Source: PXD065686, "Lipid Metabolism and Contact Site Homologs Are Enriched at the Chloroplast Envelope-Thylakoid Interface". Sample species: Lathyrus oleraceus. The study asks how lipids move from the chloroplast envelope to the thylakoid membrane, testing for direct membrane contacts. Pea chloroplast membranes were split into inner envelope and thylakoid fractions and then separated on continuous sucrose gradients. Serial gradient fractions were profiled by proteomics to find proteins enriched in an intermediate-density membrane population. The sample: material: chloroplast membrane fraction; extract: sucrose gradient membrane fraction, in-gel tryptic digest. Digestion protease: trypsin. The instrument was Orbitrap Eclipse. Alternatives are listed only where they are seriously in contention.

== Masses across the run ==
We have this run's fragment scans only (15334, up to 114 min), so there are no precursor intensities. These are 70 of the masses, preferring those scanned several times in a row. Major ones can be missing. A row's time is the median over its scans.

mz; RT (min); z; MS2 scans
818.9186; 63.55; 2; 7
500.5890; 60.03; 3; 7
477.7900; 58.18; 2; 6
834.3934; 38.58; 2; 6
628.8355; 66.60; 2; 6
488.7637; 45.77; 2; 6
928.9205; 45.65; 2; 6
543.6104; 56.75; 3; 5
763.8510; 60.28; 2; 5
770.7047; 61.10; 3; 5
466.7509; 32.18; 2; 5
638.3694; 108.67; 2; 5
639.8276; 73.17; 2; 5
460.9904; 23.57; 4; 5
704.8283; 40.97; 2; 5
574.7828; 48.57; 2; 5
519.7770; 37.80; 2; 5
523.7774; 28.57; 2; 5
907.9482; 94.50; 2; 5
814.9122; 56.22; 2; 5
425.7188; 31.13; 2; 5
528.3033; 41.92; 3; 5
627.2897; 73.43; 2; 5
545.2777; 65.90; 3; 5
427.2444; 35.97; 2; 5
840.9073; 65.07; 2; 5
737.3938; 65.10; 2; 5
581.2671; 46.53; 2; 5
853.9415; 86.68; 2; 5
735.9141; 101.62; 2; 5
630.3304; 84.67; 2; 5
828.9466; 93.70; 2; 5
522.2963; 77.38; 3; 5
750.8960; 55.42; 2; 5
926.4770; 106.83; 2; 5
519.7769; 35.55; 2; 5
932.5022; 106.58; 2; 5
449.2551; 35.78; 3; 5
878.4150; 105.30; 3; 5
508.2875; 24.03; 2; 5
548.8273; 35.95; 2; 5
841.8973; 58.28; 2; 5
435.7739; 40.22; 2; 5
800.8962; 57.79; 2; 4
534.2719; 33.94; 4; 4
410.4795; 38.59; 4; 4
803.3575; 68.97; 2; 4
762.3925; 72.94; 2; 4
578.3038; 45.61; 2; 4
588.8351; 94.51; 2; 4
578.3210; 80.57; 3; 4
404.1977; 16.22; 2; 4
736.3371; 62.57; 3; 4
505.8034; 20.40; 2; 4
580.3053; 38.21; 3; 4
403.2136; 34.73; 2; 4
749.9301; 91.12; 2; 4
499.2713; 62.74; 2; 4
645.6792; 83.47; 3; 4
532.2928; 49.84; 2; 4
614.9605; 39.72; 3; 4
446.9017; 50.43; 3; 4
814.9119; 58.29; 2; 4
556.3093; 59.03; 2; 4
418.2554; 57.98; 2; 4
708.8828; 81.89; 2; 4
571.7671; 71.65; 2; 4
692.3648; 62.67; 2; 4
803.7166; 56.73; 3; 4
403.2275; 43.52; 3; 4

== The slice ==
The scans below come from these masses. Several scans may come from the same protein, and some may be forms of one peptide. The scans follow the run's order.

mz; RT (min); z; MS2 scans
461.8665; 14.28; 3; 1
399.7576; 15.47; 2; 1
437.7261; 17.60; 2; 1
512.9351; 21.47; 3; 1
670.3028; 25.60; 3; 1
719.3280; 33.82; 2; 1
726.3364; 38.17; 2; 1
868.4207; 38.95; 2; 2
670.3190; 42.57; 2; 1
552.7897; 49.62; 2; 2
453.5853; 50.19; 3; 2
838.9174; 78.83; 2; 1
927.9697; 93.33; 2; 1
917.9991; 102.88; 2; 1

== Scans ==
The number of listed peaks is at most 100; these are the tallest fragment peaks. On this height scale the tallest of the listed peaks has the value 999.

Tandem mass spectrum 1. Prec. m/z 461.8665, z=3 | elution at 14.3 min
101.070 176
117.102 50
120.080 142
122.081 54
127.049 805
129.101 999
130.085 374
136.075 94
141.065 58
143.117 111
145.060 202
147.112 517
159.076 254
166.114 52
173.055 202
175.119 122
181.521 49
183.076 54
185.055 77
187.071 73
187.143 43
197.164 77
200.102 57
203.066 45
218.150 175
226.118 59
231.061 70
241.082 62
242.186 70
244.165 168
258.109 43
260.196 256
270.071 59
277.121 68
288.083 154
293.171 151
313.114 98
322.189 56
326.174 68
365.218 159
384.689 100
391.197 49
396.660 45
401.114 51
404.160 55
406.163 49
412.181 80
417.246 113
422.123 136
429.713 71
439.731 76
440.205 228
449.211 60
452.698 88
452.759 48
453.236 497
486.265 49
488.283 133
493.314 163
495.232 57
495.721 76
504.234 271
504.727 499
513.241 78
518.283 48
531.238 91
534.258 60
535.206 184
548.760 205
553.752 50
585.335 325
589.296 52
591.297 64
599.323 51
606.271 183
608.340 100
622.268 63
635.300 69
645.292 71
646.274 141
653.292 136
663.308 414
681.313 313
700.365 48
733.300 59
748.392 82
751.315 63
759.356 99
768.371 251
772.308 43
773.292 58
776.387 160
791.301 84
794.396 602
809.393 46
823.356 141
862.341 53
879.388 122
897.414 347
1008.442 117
Interpreted peaks: 147.112 [y1+], 218.150 [y2+], 365.218 [y3+], 493.314 [y4+], 608.340 [y5+], 768.371 [y6+], 384.689 [y6++], 897.414 [y7+], 449.211 [y7++], 513.241 [y8++], 548.760 [y9++], 606.271 [y10++], 173.055 [b2+], 288.083 [b3+], 129.101 [y1-H2O+], 130.085 [y1-NH3+], 440.205 [y7-H2O++], 1008.442 [y8-NH3+], 504.234 [y8-H2O++], 504.727 [y8-NH3++], 270.071 [b3-H2O+], 145.060 [a2+], 391.197 [internal DKF], 404.160 [internal C[+57.0215]DK], 101.070 [Q immonium], 120.080 [F immonium]
Best candidate: GDDAQEC[+57.0215]DKFAK
ID confidence: confident

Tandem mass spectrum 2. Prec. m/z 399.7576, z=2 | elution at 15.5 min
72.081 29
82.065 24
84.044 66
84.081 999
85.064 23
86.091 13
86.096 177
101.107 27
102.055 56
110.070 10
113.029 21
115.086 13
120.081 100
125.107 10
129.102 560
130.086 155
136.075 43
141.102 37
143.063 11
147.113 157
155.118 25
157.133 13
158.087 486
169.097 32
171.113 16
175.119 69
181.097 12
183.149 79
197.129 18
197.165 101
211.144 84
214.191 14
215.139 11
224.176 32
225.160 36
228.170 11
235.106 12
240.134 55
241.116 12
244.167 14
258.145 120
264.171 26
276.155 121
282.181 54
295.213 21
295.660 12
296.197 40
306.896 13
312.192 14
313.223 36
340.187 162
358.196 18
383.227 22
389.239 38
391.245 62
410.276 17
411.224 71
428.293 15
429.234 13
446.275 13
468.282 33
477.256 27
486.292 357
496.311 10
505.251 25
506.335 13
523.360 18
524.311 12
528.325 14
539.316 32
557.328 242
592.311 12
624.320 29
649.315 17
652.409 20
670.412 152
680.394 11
Interpreted peaks: 147.113 [y1+], 276.155 [y2+], 389.239 [y3+], 486.292 [y4+], 557.328 [y5+], 670.412 [y6+], 313.223 [b3+], 410.276 [b4+], 523.360 [b5+], 652.409 [b6+], 129.102 [y1-H2O+], 130.086 [y1-NH3+], 258.145 [y2-H2O+], 468.282 [y4-H2O+], 539.316 [y5-H2O+], 224.176 [b2-H2O+], 225.160 [b2-NH3+], 295.213 [b3-H2O+], 296.197 [b3-NH3+], 197.129 [b4-NH3++], 506.335 [b5-NH3+], 101.107 [a1+], 214.191 [a2+], 391.245 [precursor-NH3++], 282.181 [internal LAP], 340.187 [internal PLE], 411.224 [internal APLE], 84.044 [E-H2O immonium], 84.081 [K-NH3 immonium], 86.096 [L/I immonium], 102.055 [E immonium]
Best candidate: KLAPLEK
ID confidence: confident

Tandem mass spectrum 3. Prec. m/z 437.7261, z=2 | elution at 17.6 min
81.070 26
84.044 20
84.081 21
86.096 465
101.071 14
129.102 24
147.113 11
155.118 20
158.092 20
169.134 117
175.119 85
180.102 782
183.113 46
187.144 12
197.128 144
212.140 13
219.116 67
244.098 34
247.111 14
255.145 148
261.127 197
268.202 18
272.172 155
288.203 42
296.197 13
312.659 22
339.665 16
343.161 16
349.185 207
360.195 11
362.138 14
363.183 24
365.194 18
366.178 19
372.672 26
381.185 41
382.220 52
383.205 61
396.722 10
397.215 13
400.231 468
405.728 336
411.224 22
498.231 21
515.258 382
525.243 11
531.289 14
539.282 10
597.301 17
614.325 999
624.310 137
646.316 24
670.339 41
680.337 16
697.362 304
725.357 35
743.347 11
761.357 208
Interpreted peaks: 175.119 [y1+], 272.172 [y2+], 400.231 [y3+], 515.258 [y4+], 614.325 [y5+], 761.357 [y6+], 381.185 [y6++], 261.127 [b2+], 360.195 [b3+], 158.092 [y1-NH3+], 255.145 [y2-NH3+], 382.220 [y3-H2O+], 383.205 [y3-NH3+], 498.231 [y4-NH3+], 597.301 [y5-NH3+], 697.362 [y6-CH4SO+], 743.347 [y6-H2O+], 349.185 [y6-CH4SO++], 372.672 [y6-NH3++], 197.128 [b2-CH4SO+], 296.197 [b3-CH4SO+], 411.224 [b4-CH4SO+], 539.282 [b5-CH4SO+], 405.728 [precursor-CH4SO++], 219.116 [internal M[+15.9949]V-CO], 247.111 [internal M[+15.9949]V], 343.161 [internal VDQ], 362.138 [internal M[+15.9949]VD], 84.044 [Q-NH3 immonium], 86.096 [L/I immonium], 101.071 [Q immonium]
Best candidate: LM[+15.9949]VDQPR
ID confidence: confident

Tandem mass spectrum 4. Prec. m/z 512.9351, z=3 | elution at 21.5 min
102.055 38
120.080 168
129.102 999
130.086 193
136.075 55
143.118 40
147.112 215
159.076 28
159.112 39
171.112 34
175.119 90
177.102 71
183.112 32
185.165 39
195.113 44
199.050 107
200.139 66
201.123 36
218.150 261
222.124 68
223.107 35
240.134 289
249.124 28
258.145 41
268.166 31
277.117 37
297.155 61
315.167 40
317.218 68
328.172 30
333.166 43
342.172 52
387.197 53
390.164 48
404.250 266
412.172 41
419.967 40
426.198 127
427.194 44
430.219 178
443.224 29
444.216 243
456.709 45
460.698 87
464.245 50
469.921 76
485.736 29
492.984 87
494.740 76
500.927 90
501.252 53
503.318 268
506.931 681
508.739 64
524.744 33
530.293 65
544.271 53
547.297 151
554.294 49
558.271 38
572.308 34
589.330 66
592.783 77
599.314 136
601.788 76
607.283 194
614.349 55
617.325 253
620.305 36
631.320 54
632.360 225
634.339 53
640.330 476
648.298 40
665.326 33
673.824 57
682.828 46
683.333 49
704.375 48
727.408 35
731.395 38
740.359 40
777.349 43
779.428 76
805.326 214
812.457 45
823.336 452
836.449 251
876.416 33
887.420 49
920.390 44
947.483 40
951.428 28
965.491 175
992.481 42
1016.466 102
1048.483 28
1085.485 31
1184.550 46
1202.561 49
Interpreted peaks: 147.112 [y1+], 218.150 [y2+], 317.218 [y3+], 159.112 [y3++], 404.250 [y4+], 503.318 [y5+], 632.360 [y6+], 779.428 [y7+], 836.449 [y8+], 965.491 [y9+], 547.297 [y10++], 640.330 [y12++], 704.375 [y13++], 469.921 [y13+++], 258.145 [b2+], 315.167 [b3+], 572.308 [b5+], 129.102 [y1-H2O+], 130.086 [y1-NH3+], 200.139 [y2-H2O+], 201.123 [y2-NH3+], 614.349 [y6-H2O+], 947.483 [y9-H2O+], 631.320 [y12-H2O++], 240.134 [b2-H2O+], 297.155 [b3-H2O+], 426.198 [b4-H2O+], 554.294 [b5-H2O+], 683.333 [b6-H2O+], 342.172 [b6-H2O++], 740.359 [b7-H2O+], 887.420 [b8-H2O+], 1016.466 [b9-H2O+], 508.739 [b9-H2O++], 558.271 [b10-H2O++], 1202.561 [b11-H2O+], 601.788 [b11-H2O++], 102.055 [a1+], 506.931 [precursor-H2O+++], 143.118 [internal VA-CO], 171.112 [internal VA], 249.124 [internal FE-CO], 277.117 [internal FE], 120.080 [F immonium]
Best candidate: EKGEKEGFEVSVAK
ID confidence: confident

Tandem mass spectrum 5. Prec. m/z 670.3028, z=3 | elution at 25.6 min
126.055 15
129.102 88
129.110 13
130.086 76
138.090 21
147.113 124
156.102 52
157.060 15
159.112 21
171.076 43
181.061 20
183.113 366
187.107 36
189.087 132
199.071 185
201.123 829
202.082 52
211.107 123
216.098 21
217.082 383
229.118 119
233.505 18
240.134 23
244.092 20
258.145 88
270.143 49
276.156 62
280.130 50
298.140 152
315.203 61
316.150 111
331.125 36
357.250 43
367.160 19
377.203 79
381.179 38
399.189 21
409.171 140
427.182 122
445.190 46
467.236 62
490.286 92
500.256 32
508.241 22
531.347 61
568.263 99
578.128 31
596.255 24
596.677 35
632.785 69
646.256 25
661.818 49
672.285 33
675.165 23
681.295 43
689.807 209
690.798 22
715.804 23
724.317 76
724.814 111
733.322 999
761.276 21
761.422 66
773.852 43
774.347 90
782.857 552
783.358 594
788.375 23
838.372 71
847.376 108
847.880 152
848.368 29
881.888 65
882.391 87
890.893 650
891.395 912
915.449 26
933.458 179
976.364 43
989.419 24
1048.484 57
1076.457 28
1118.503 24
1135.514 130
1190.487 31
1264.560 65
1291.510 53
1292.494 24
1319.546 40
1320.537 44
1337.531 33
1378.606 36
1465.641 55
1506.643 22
Interpreted peaks: 147.113 [y1+], 276.156 [y2+], 377.203 [y3+], 490.286 [y4+], 933.458 [y8+], 467.236 [y8++], 1048.484 [y9+], 1135.514 [y10+], 568.263 [y10++], 1264.560 [y11+], 632.785 [y11++], 1378.606 [y12+], 689.807 [y12++], 1465.641 [y13+], 733.322 [y13++], 782.857 [y14++], 847.376 [y15++], 890.893 [y16++], 229.118 [b2+], 316.150 [b3+], 445.190 [b4+], 129.102 [y1-H2O+], 130.086 [y1-NH3+], 258.145 [y2-H2O+], 915.449 [y8-H2O+], 1118.503 [y10-NH3+], 681.295 [y12-NH3++], 724.317 [y13-H2O++], 724.814 [y13-NH3++], 773.852 [y14-H2O++], 774.347 [y14-NH3++], 838.372 [y15-H2O++], 881.888 [y16-H2O++], 211.107 [b2-H2O+], 298.140 [b3-H2O+], 427.182 [b4-H2O+], 201.123 [a2+], 159.112 [internal VS-CO], 187.107 [internal VS], 189.087 [internal SE-CO], 199.071 [internal SE-H2O], 202.082 [internal SN], 216.098 [internal NE-CO], 217.082 [internal SE], 244.092 [internal NE], 331.125 [internal SNE], 783.358 [y14++ 13C], 847.880 [y15++ 13C], 882.391 [y16-H2O++ 13C], 891.395 [y16++ 13C]
Best candidate: EVSEVSNESDGDRDLTEK
ID confidence: confident

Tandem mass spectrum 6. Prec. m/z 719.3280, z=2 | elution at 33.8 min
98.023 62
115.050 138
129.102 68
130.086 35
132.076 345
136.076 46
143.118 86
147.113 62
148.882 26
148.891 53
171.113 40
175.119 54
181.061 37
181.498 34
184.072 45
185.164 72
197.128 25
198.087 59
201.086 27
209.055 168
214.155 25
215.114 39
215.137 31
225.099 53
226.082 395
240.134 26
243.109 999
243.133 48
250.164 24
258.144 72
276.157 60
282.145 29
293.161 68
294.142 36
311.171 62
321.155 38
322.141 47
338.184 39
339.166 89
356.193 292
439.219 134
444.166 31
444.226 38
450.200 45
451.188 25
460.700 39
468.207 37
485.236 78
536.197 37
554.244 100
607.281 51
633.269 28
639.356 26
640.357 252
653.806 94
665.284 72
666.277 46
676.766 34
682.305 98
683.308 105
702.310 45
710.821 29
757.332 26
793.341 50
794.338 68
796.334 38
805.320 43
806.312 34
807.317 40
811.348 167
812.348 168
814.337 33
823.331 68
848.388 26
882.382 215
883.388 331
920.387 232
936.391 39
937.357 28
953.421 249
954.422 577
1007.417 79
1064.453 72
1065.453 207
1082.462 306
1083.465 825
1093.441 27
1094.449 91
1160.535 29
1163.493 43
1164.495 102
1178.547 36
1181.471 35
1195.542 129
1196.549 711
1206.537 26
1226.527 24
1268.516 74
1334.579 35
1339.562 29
Interpreted peaks: 147.113 [y1+], 276.157 [y2+], 439.219 [y3+], 554.244 [y4+], 682.305 [y5+], 811.348 [y6+], 882.382 [y7+], 953.421 [y8+], 1082.462 [y9+], 1195.542 [y10+], 243.109 [b2+], 356.193 [b3+], 485.236 [b4+], 129.102 [y1-H2O+], 130.086 [y1-NH3+], 258.144 [y2-H2O+], 665.284 [y5-NH3+], 793.341 [y6-H2O+], 936.391 [y8-NH3+], 1064.453 [y9-H2O+], 225.099 [b2-H2O+], 226.082 [b2-NH3+], 338.184 [b3-H2O+], 339.166 [b3-NH3+], 468.207 [b4-NH3+], 215.114 [a2+], 710.821 [precursor-NH3++], 536.197 [internal EQDY], 136.076 [Y immonium], 812.348 [y6+ 13C]
Best candidate: NQIEAAEQDYEK
ID confidence: confident

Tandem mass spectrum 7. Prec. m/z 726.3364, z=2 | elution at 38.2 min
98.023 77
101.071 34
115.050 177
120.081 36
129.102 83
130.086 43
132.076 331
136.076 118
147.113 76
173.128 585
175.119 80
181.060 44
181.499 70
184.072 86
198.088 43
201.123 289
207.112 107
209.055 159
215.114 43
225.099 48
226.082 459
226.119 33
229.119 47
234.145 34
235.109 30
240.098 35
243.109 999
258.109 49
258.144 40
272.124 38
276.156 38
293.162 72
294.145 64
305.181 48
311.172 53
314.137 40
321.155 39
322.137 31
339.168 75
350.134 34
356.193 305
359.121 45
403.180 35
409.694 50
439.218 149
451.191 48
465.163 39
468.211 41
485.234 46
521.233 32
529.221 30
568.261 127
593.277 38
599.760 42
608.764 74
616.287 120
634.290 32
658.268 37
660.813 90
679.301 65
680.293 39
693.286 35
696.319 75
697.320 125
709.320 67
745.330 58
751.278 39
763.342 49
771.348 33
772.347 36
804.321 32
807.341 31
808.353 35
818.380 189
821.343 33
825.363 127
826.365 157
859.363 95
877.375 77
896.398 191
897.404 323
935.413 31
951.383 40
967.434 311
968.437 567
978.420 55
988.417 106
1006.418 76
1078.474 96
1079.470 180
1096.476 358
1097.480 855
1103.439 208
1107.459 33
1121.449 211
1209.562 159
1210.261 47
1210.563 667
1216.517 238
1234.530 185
Interpreted peaks: 147.113 [y1+], 276.156 [y2+], 439.218 [y3+], 568.261 [y4+], 696.319 [y5+], 825.363 [y6+], 896.398 [y7+], 967.434 [y8+], 1096.476 [y9+], 1209.562 [y10+], 243.109 [b2+], 356.193 [b3+], 485.234 [b4+], 129.102 [y1-H2O+], 130.086 [y1-NH3+], 258.144 [y2-H2O+], 1078.474 [y9-H2O+], 225.099 [b2-H2O+], 226.082 [b2-NH3+], 339.168 [b3-NH3+], 468.211 [b4-NH3+], 215.114 [a2+], 272.124 [internal EAA], 101.071 [Q immonium], 136.076 [Y immonium]
Best candidate: NQIEAAEQEYEK
ID confidence: confident

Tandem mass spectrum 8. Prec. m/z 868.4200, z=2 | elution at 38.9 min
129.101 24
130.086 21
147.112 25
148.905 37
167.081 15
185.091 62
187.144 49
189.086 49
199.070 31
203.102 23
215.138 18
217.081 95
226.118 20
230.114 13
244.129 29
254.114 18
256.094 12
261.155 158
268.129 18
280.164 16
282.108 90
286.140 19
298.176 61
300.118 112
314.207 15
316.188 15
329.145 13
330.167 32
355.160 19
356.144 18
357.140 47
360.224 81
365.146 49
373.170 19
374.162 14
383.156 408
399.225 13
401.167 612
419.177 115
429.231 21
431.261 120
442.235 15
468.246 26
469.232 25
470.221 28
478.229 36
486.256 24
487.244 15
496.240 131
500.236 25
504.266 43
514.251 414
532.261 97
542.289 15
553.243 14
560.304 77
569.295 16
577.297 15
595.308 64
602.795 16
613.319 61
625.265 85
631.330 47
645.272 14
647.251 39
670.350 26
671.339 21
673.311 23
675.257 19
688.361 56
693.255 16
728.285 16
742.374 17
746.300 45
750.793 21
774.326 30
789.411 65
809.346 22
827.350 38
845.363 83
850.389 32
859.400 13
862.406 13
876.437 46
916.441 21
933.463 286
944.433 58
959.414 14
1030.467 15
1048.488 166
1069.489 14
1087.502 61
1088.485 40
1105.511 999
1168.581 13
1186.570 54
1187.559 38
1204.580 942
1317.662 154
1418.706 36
Interpreted peaks: 147.112 [y1+], 261.155 [y2+], 360.224 [y3+], 431.261 [y4+], 560.304 [y5+], 789.411 [y7+], 876.437 [y8+], 933.463 [y9+], 1105.511 [y11+], 1204.580 [y12+], 602.795 [y12++], 1317.662 [y13+], 1418.706 [y14+], 217.081 [b2+], 419.177 [b4+], 532.261 [b5+], 631.330 [b6+], 1048.488 [b11+], 129.101 [y1-H2O+], 130.086 [y1-NH3+], 244.129 [y2-NH3+], 542.289 [y5-H2O+], 671.339 [y6-NH3+], 916.441 [y9-NH3+], 1087.502 [y11-H2O+], 1088.485 [y11-NH3+], 1186.570 [y12-H2O+], 1187.559 [y12-NH3+], 199.070 [b2-H2O+], 300.118 [b3-H2O+], 401.167 [b4-H2O+], 514.251 [b5-H2O+], 613.319 [b6-H2O+], 1030.467 [b11-H2O+], 189.086 [a2+], 504.266 [a5+], 185.091 [internal TT-H2O], 187.144 [internal TI-CO], 203.102 [internal TT], 215.138 [internal TI], 230.114 [internal TQ], 298.176 [internal TTI-H2O], 314.207 [internal TIV], 316.188 [internal TTI], 329.145 [internal QEA]
Best candidate: DTTTIVGDGSTQEAVNK
ID confidence: confident

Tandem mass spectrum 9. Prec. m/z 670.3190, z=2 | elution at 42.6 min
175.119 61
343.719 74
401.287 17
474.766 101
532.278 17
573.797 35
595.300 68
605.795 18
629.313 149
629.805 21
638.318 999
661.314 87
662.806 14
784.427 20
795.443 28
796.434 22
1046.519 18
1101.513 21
Interpreted peaks: 175.119 [y1+], 401.287 [y3+], 343.719 [y5++], 474.766 [y7++], 532.278 [y8++], 605.795 [y9++], 784.427 [y6-NH3+], 1046.519 [y8-NH3+], 573.797 [y9-CH4SO++], 1101.513 [b9-CH4SO+], 638.318 [precursor-CH4SO++], 661.314 [precursor-H2O++]
Best candidate: EM[+15.9949]DFDREIIR
ID confidence: confident

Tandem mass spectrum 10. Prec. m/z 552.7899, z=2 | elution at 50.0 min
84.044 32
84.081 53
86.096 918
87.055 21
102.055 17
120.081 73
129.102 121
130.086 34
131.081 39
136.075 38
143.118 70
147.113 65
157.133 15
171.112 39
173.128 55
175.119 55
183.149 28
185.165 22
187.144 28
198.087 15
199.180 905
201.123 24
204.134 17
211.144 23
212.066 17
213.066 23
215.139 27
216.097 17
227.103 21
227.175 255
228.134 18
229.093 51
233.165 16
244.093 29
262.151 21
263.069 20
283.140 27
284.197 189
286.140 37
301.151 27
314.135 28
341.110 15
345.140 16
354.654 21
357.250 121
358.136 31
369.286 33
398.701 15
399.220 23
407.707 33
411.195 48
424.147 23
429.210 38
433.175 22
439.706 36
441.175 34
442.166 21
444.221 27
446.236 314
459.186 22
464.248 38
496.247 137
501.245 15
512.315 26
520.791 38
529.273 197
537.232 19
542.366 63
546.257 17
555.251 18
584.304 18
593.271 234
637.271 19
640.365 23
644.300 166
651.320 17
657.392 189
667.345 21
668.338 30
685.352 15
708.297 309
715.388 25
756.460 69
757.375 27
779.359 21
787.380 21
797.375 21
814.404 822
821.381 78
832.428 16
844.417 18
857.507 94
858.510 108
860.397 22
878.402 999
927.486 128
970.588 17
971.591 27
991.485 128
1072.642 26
Interpreted peaks: 175.119 [y1+], 262.151 [y2+], 446.236 [y4+], 593.271 [y5+], 708.297 [y6+], 354.654 [y6++], 821.381 [y7+], 411.195 [y7++], 878.402 [y8+], 439.706 [y8++], 991.485 [y9+], 496.247 [y9++], 227.175 [b2+], 284.197 [b3+], 429.210 [y4-NH3+], 529.273 [y5-CH4SO+], 644.300 [y6-CH4SO+], 814.404 [y8-CH4SO+], 860.397 [y8-H2O+], 407.707 [y8-CH4SO++], 927.486 [y9-CH4SO+], 464.248 [y9-CH4SO++], 199.180 [a2+], 520.791 [precursor-CH4SO++], 143.118 [internal LG-CO], 171.112 [internal LG], 263.069 [internal DM[+15.9949]], 286.140 [internal GLD], 399.220 [internal LGLD], 433.175 [internal GLDM[+15.9949]], 86.096 [L/I immonium]
Best candidate: ILGLDM[+15.9949]PSSR
ID confidence: confident

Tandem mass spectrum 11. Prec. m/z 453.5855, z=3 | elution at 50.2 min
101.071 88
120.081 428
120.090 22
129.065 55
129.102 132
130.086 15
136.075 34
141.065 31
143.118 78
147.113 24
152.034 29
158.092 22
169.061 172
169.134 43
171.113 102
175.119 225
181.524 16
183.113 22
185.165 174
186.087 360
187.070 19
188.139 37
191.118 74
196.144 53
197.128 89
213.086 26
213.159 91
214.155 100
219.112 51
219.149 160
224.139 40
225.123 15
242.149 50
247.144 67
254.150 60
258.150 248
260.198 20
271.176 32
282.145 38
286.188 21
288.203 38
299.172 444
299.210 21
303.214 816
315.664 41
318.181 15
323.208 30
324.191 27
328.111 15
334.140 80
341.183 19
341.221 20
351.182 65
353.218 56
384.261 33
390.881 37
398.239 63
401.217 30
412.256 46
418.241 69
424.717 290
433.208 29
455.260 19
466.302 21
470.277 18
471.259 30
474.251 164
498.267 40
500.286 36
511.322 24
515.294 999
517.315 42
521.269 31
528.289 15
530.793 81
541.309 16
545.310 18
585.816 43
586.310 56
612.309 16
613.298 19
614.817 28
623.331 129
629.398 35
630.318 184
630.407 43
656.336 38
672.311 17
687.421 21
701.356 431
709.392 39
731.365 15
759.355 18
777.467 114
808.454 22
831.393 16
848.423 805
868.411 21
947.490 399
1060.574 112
Interpreted peaks: 175.119 [y1+], 303.214 [y2+], 418.241 [y3+], 515.294 [y4+], 258.150 [y4++], 630.318 [y5+], 315.664 [y5++], 701.356 [y6+], 351.182 [y6++], 848.423 [y7+], 424.717 [y7++], 947.490 [y8+], 474.251 [y8++], 1060.574 [y9+], 530.793 [y9++], 623.331 [y11++], 171.113 [b2+], 299.172 [b3+], 412.256 [b4+], 511.322 [b5+], 158.092 [y1-NH3+], 286.188 [y2-NH3+], 401.217 [y3-NH3+], 498.267 [y4-NH3+], 612.309 [y5-H2O+], 613.298 [y5-NH3+], 831.393 [y7-NH3+], 585.816 [y10-H2O++], 586.310 [y10-NH3++], 614.817 [y11-NH3++], 282.145 [b3-NH3+], 143.118 [a2+], 271.176 [a3+], 384.261 [a4+], 185.165 [internal IV-CO], 186.087 [internal GQ], 187.070 [internal AD], 191.118 [internal FA-CO], 213.086 [internal DP], 213.159 [internal IV], 214.155 [internal QI-CO], 219.112 [internal FA], 219.149 [internal VF-CO], 242.149 [internal QI], 247.144 [internal VF], 318.181 [internal VFA], 328.111 [internal DPD], 334.140 [internal FAD], 341.183 [internal PDK], 341.221 [internal QIV], 398.239 [internal GQIV], 433.208 [internal VFAD], 101.071 [Q immonium], 120.081 [F immonium]
Best candidate: LGQIVFADPDKR
ID confidence: confident

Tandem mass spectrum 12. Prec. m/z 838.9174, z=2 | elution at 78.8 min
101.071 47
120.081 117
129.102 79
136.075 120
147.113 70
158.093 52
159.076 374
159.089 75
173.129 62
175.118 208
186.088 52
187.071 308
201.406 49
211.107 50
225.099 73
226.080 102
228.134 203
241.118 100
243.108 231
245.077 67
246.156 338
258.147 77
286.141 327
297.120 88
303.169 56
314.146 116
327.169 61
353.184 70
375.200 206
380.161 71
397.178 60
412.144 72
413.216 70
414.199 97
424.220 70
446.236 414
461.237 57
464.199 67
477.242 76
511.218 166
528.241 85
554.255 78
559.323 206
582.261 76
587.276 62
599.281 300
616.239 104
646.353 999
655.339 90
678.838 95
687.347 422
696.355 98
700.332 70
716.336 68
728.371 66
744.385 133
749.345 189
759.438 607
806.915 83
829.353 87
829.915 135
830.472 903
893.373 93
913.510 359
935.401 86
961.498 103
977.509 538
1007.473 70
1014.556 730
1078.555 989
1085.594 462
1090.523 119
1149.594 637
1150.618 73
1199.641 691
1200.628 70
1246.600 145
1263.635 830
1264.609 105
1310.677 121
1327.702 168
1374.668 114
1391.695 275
Interpreted peaks: 175.118 [y1+], 246.156 [y2+], 375.200 [y3+], 446.236 [y4+], 559.323 [y5+], 646.353 [y6+], 759.438 [y7+], 830.472 [y8+], 977.509 [y9+], 1078.555 [y10+], 1149.594 [y11+], 1263.635 [y12+], 1391.695 [y13+], 696.355 [y13++], 187.071 [b2+], 286.141 [b3+], 414.199 [b4+], 528.241 [b5+], 599.281 [b6+], 700.332 [b7+], 158.093 [y1-NH3+], 913.510 [y9-CH4SO+], 1014.556 [y10-CH4SO+], 1085.594 [y11-CH4SO+], 1199.641 [y12-CH4SO+], 1246.600 [y12-NH3+], 1327.702 [y13-CH4SO+], 1374.668 [y13-NH3+], 687.347 [y13-H2O++], 511.218 [b5-NH3+], 829.353 [b8-H2O+], 159.076 [a2+], 258.147 [a3+], 806.915 [precursor-CH4SO++], 829.915 [precursor-H2O++], 186.088 [internal NA], 228.134 [internal VQ], 243.108 [internal QN], 314.146 [internal QNA], 413.216 [internal AVQN], 101.071 [Q immonium]
Best candidate: DAVQNATM[+15.9949]ALSLAEAR
ID confidence: confident

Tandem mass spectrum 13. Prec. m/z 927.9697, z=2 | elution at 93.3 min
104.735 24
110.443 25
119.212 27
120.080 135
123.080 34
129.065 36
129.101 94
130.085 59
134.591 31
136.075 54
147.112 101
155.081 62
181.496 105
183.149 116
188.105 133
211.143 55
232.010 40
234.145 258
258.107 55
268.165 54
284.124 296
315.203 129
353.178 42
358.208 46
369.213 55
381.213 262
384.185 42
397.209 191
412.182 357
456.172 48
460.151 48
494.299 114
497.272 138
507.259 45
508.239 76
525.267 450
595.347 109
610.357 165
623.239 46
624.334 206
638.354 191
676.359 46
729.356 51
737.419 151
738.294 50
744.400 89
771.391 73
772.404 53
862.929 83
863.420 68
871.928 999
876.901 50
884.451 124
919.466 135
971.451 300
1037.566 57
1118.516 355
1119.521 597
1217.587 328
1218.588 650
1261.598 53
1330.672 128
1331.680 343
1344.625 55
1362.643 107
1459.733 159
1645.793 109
Interpreted peaks: 147.112 [y1+], 234.145 [y2+], 381.213 [y3+], 494.299 [y4+], 595.347 [y5+], 971.451 [y8+], 1118.516 [y9+], 1217.587 [y10+], 1330.672 [y11+], 211.143 [b2+], 268.165 [b3+], 397.209 [b4+], 525.267 [b5+], 638.354 [b6+], 737.419 [b7+], 129.101 [y1-H2O+], 130.085 [y1-NH3+], 507.259 [b5-H2O+], 508.239 [b5-NH3+], 1344.625 [b12-NH3+], 183.149 [a2+], 369.213 [a4+], 497.272 [a5+], 610.357 [a6+], 284.124 [internal PGE], 412.182 [internal PGEQ], 624.334 [internal PGEQIV], 120.080 [F immonium]
Best candidate: LPGEQIVFSC[+57.0215]ETLFSK
ID confidence: confident

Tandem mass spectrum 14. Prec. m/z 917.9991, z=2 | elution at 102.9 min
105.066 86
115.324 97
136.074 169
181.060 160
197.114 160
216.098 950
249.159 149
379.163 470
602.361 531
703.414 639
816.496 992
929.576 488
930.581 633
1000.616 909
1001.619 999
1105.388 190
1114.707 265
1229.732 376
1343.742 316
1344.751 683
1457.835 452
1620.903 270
Interpreted peaks: 602.361 [y6+], 703.414 [y7+], 816.496 [y8+], 929.576 [y9+], 1000.616 [y10+], 1343.742 [y13+], 216.098 [b2+], 379.163 [b3+], 136.074 [Y immonium], 1001.619 [y10+ 13C]
Best candidate: SQYLDDIAILTGGTVIR
ID confidence: confident

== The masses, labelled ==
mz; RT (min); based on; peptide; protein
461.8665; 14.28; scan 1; GDDAQEC[+57.0215]DKFAK; Cytochrome c oxidase subunit 6b-1 (A0A9D4YBY6)
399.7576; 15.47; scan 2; KLAPLEK; ycf1
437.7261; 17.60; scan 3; LM[+15.9949]VDQPR; chlorophyll(ide) b reductase (A0A9D5AQL5)
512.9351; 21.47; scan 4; EKGEKEGFEVSVAK; dihydrolipoyl dehydrogenase (A0A9D4X8H0)
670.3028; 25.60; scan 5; EVSEVSNESDGDRDLTEK; K(+) efflux antiporter 2 (A0A9D4XWH9)
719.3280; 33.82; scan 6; NQIEAAEQDYEK; a variant or close relative of RuBisCO large subunit-binding protein subunit beta, chloroplastic (P08927)
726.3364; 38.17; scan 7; NQIEAAEQEYEK; RuBisCO large subunit-binding protein subunit beta, chloroplastic (P08927)
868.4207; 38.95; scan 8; DTTTIVGDGSTQEAVNK; RuBisCO large subunit-binding protein subunit beta, chloroplastic (P08927)
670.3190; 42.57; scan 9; EM[+15.9949]DFDREIIR; ycf1
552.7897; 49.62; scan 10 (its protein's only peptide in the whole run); ILGLDM[+15.9949]PSSR; Sodium/metabolite cotransporter bass1 (A0A9D5B987) (rests on one peptide)
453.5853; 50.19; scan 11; LGQIVFADPDKR; HMA domain-containing protein (A0A9D5AWY6)
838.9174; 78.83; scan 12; DAVQNATM[+15.9949]ALSLAEAR; K(+) efflux antiporter 2 (A0A9D4XWH9)
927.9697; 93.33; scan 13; LPGEQIVFSC[+57.0215]ETLFSK; ycf1
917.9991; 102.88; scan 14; SQYLDDIAILTGGTVIR; RuBisCO large subunit-binding protein subunit beta, chloroplastic (P08927)

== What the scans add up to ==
- Scans 2, 9 and 13: 3 peptides of Protein TIC 214 (ycf1, A0A0F6NG81). These scans cover residues 315-321, 637-652 and 682-691 of its 1720 residues.
- Scans 5 and 12: 2 peptides of K(+) efflux antiporter 2 (KIW84_033671, A0A9D4XWH9). These scans cover residues 231-246 and 259-276 of its 1199 residues.
- Scans 6, 7, 8 and 14: 4 peptides of RuBisCO large subunit-binding protein subunit beta, chloroplastic (P08927) or of its close relatives.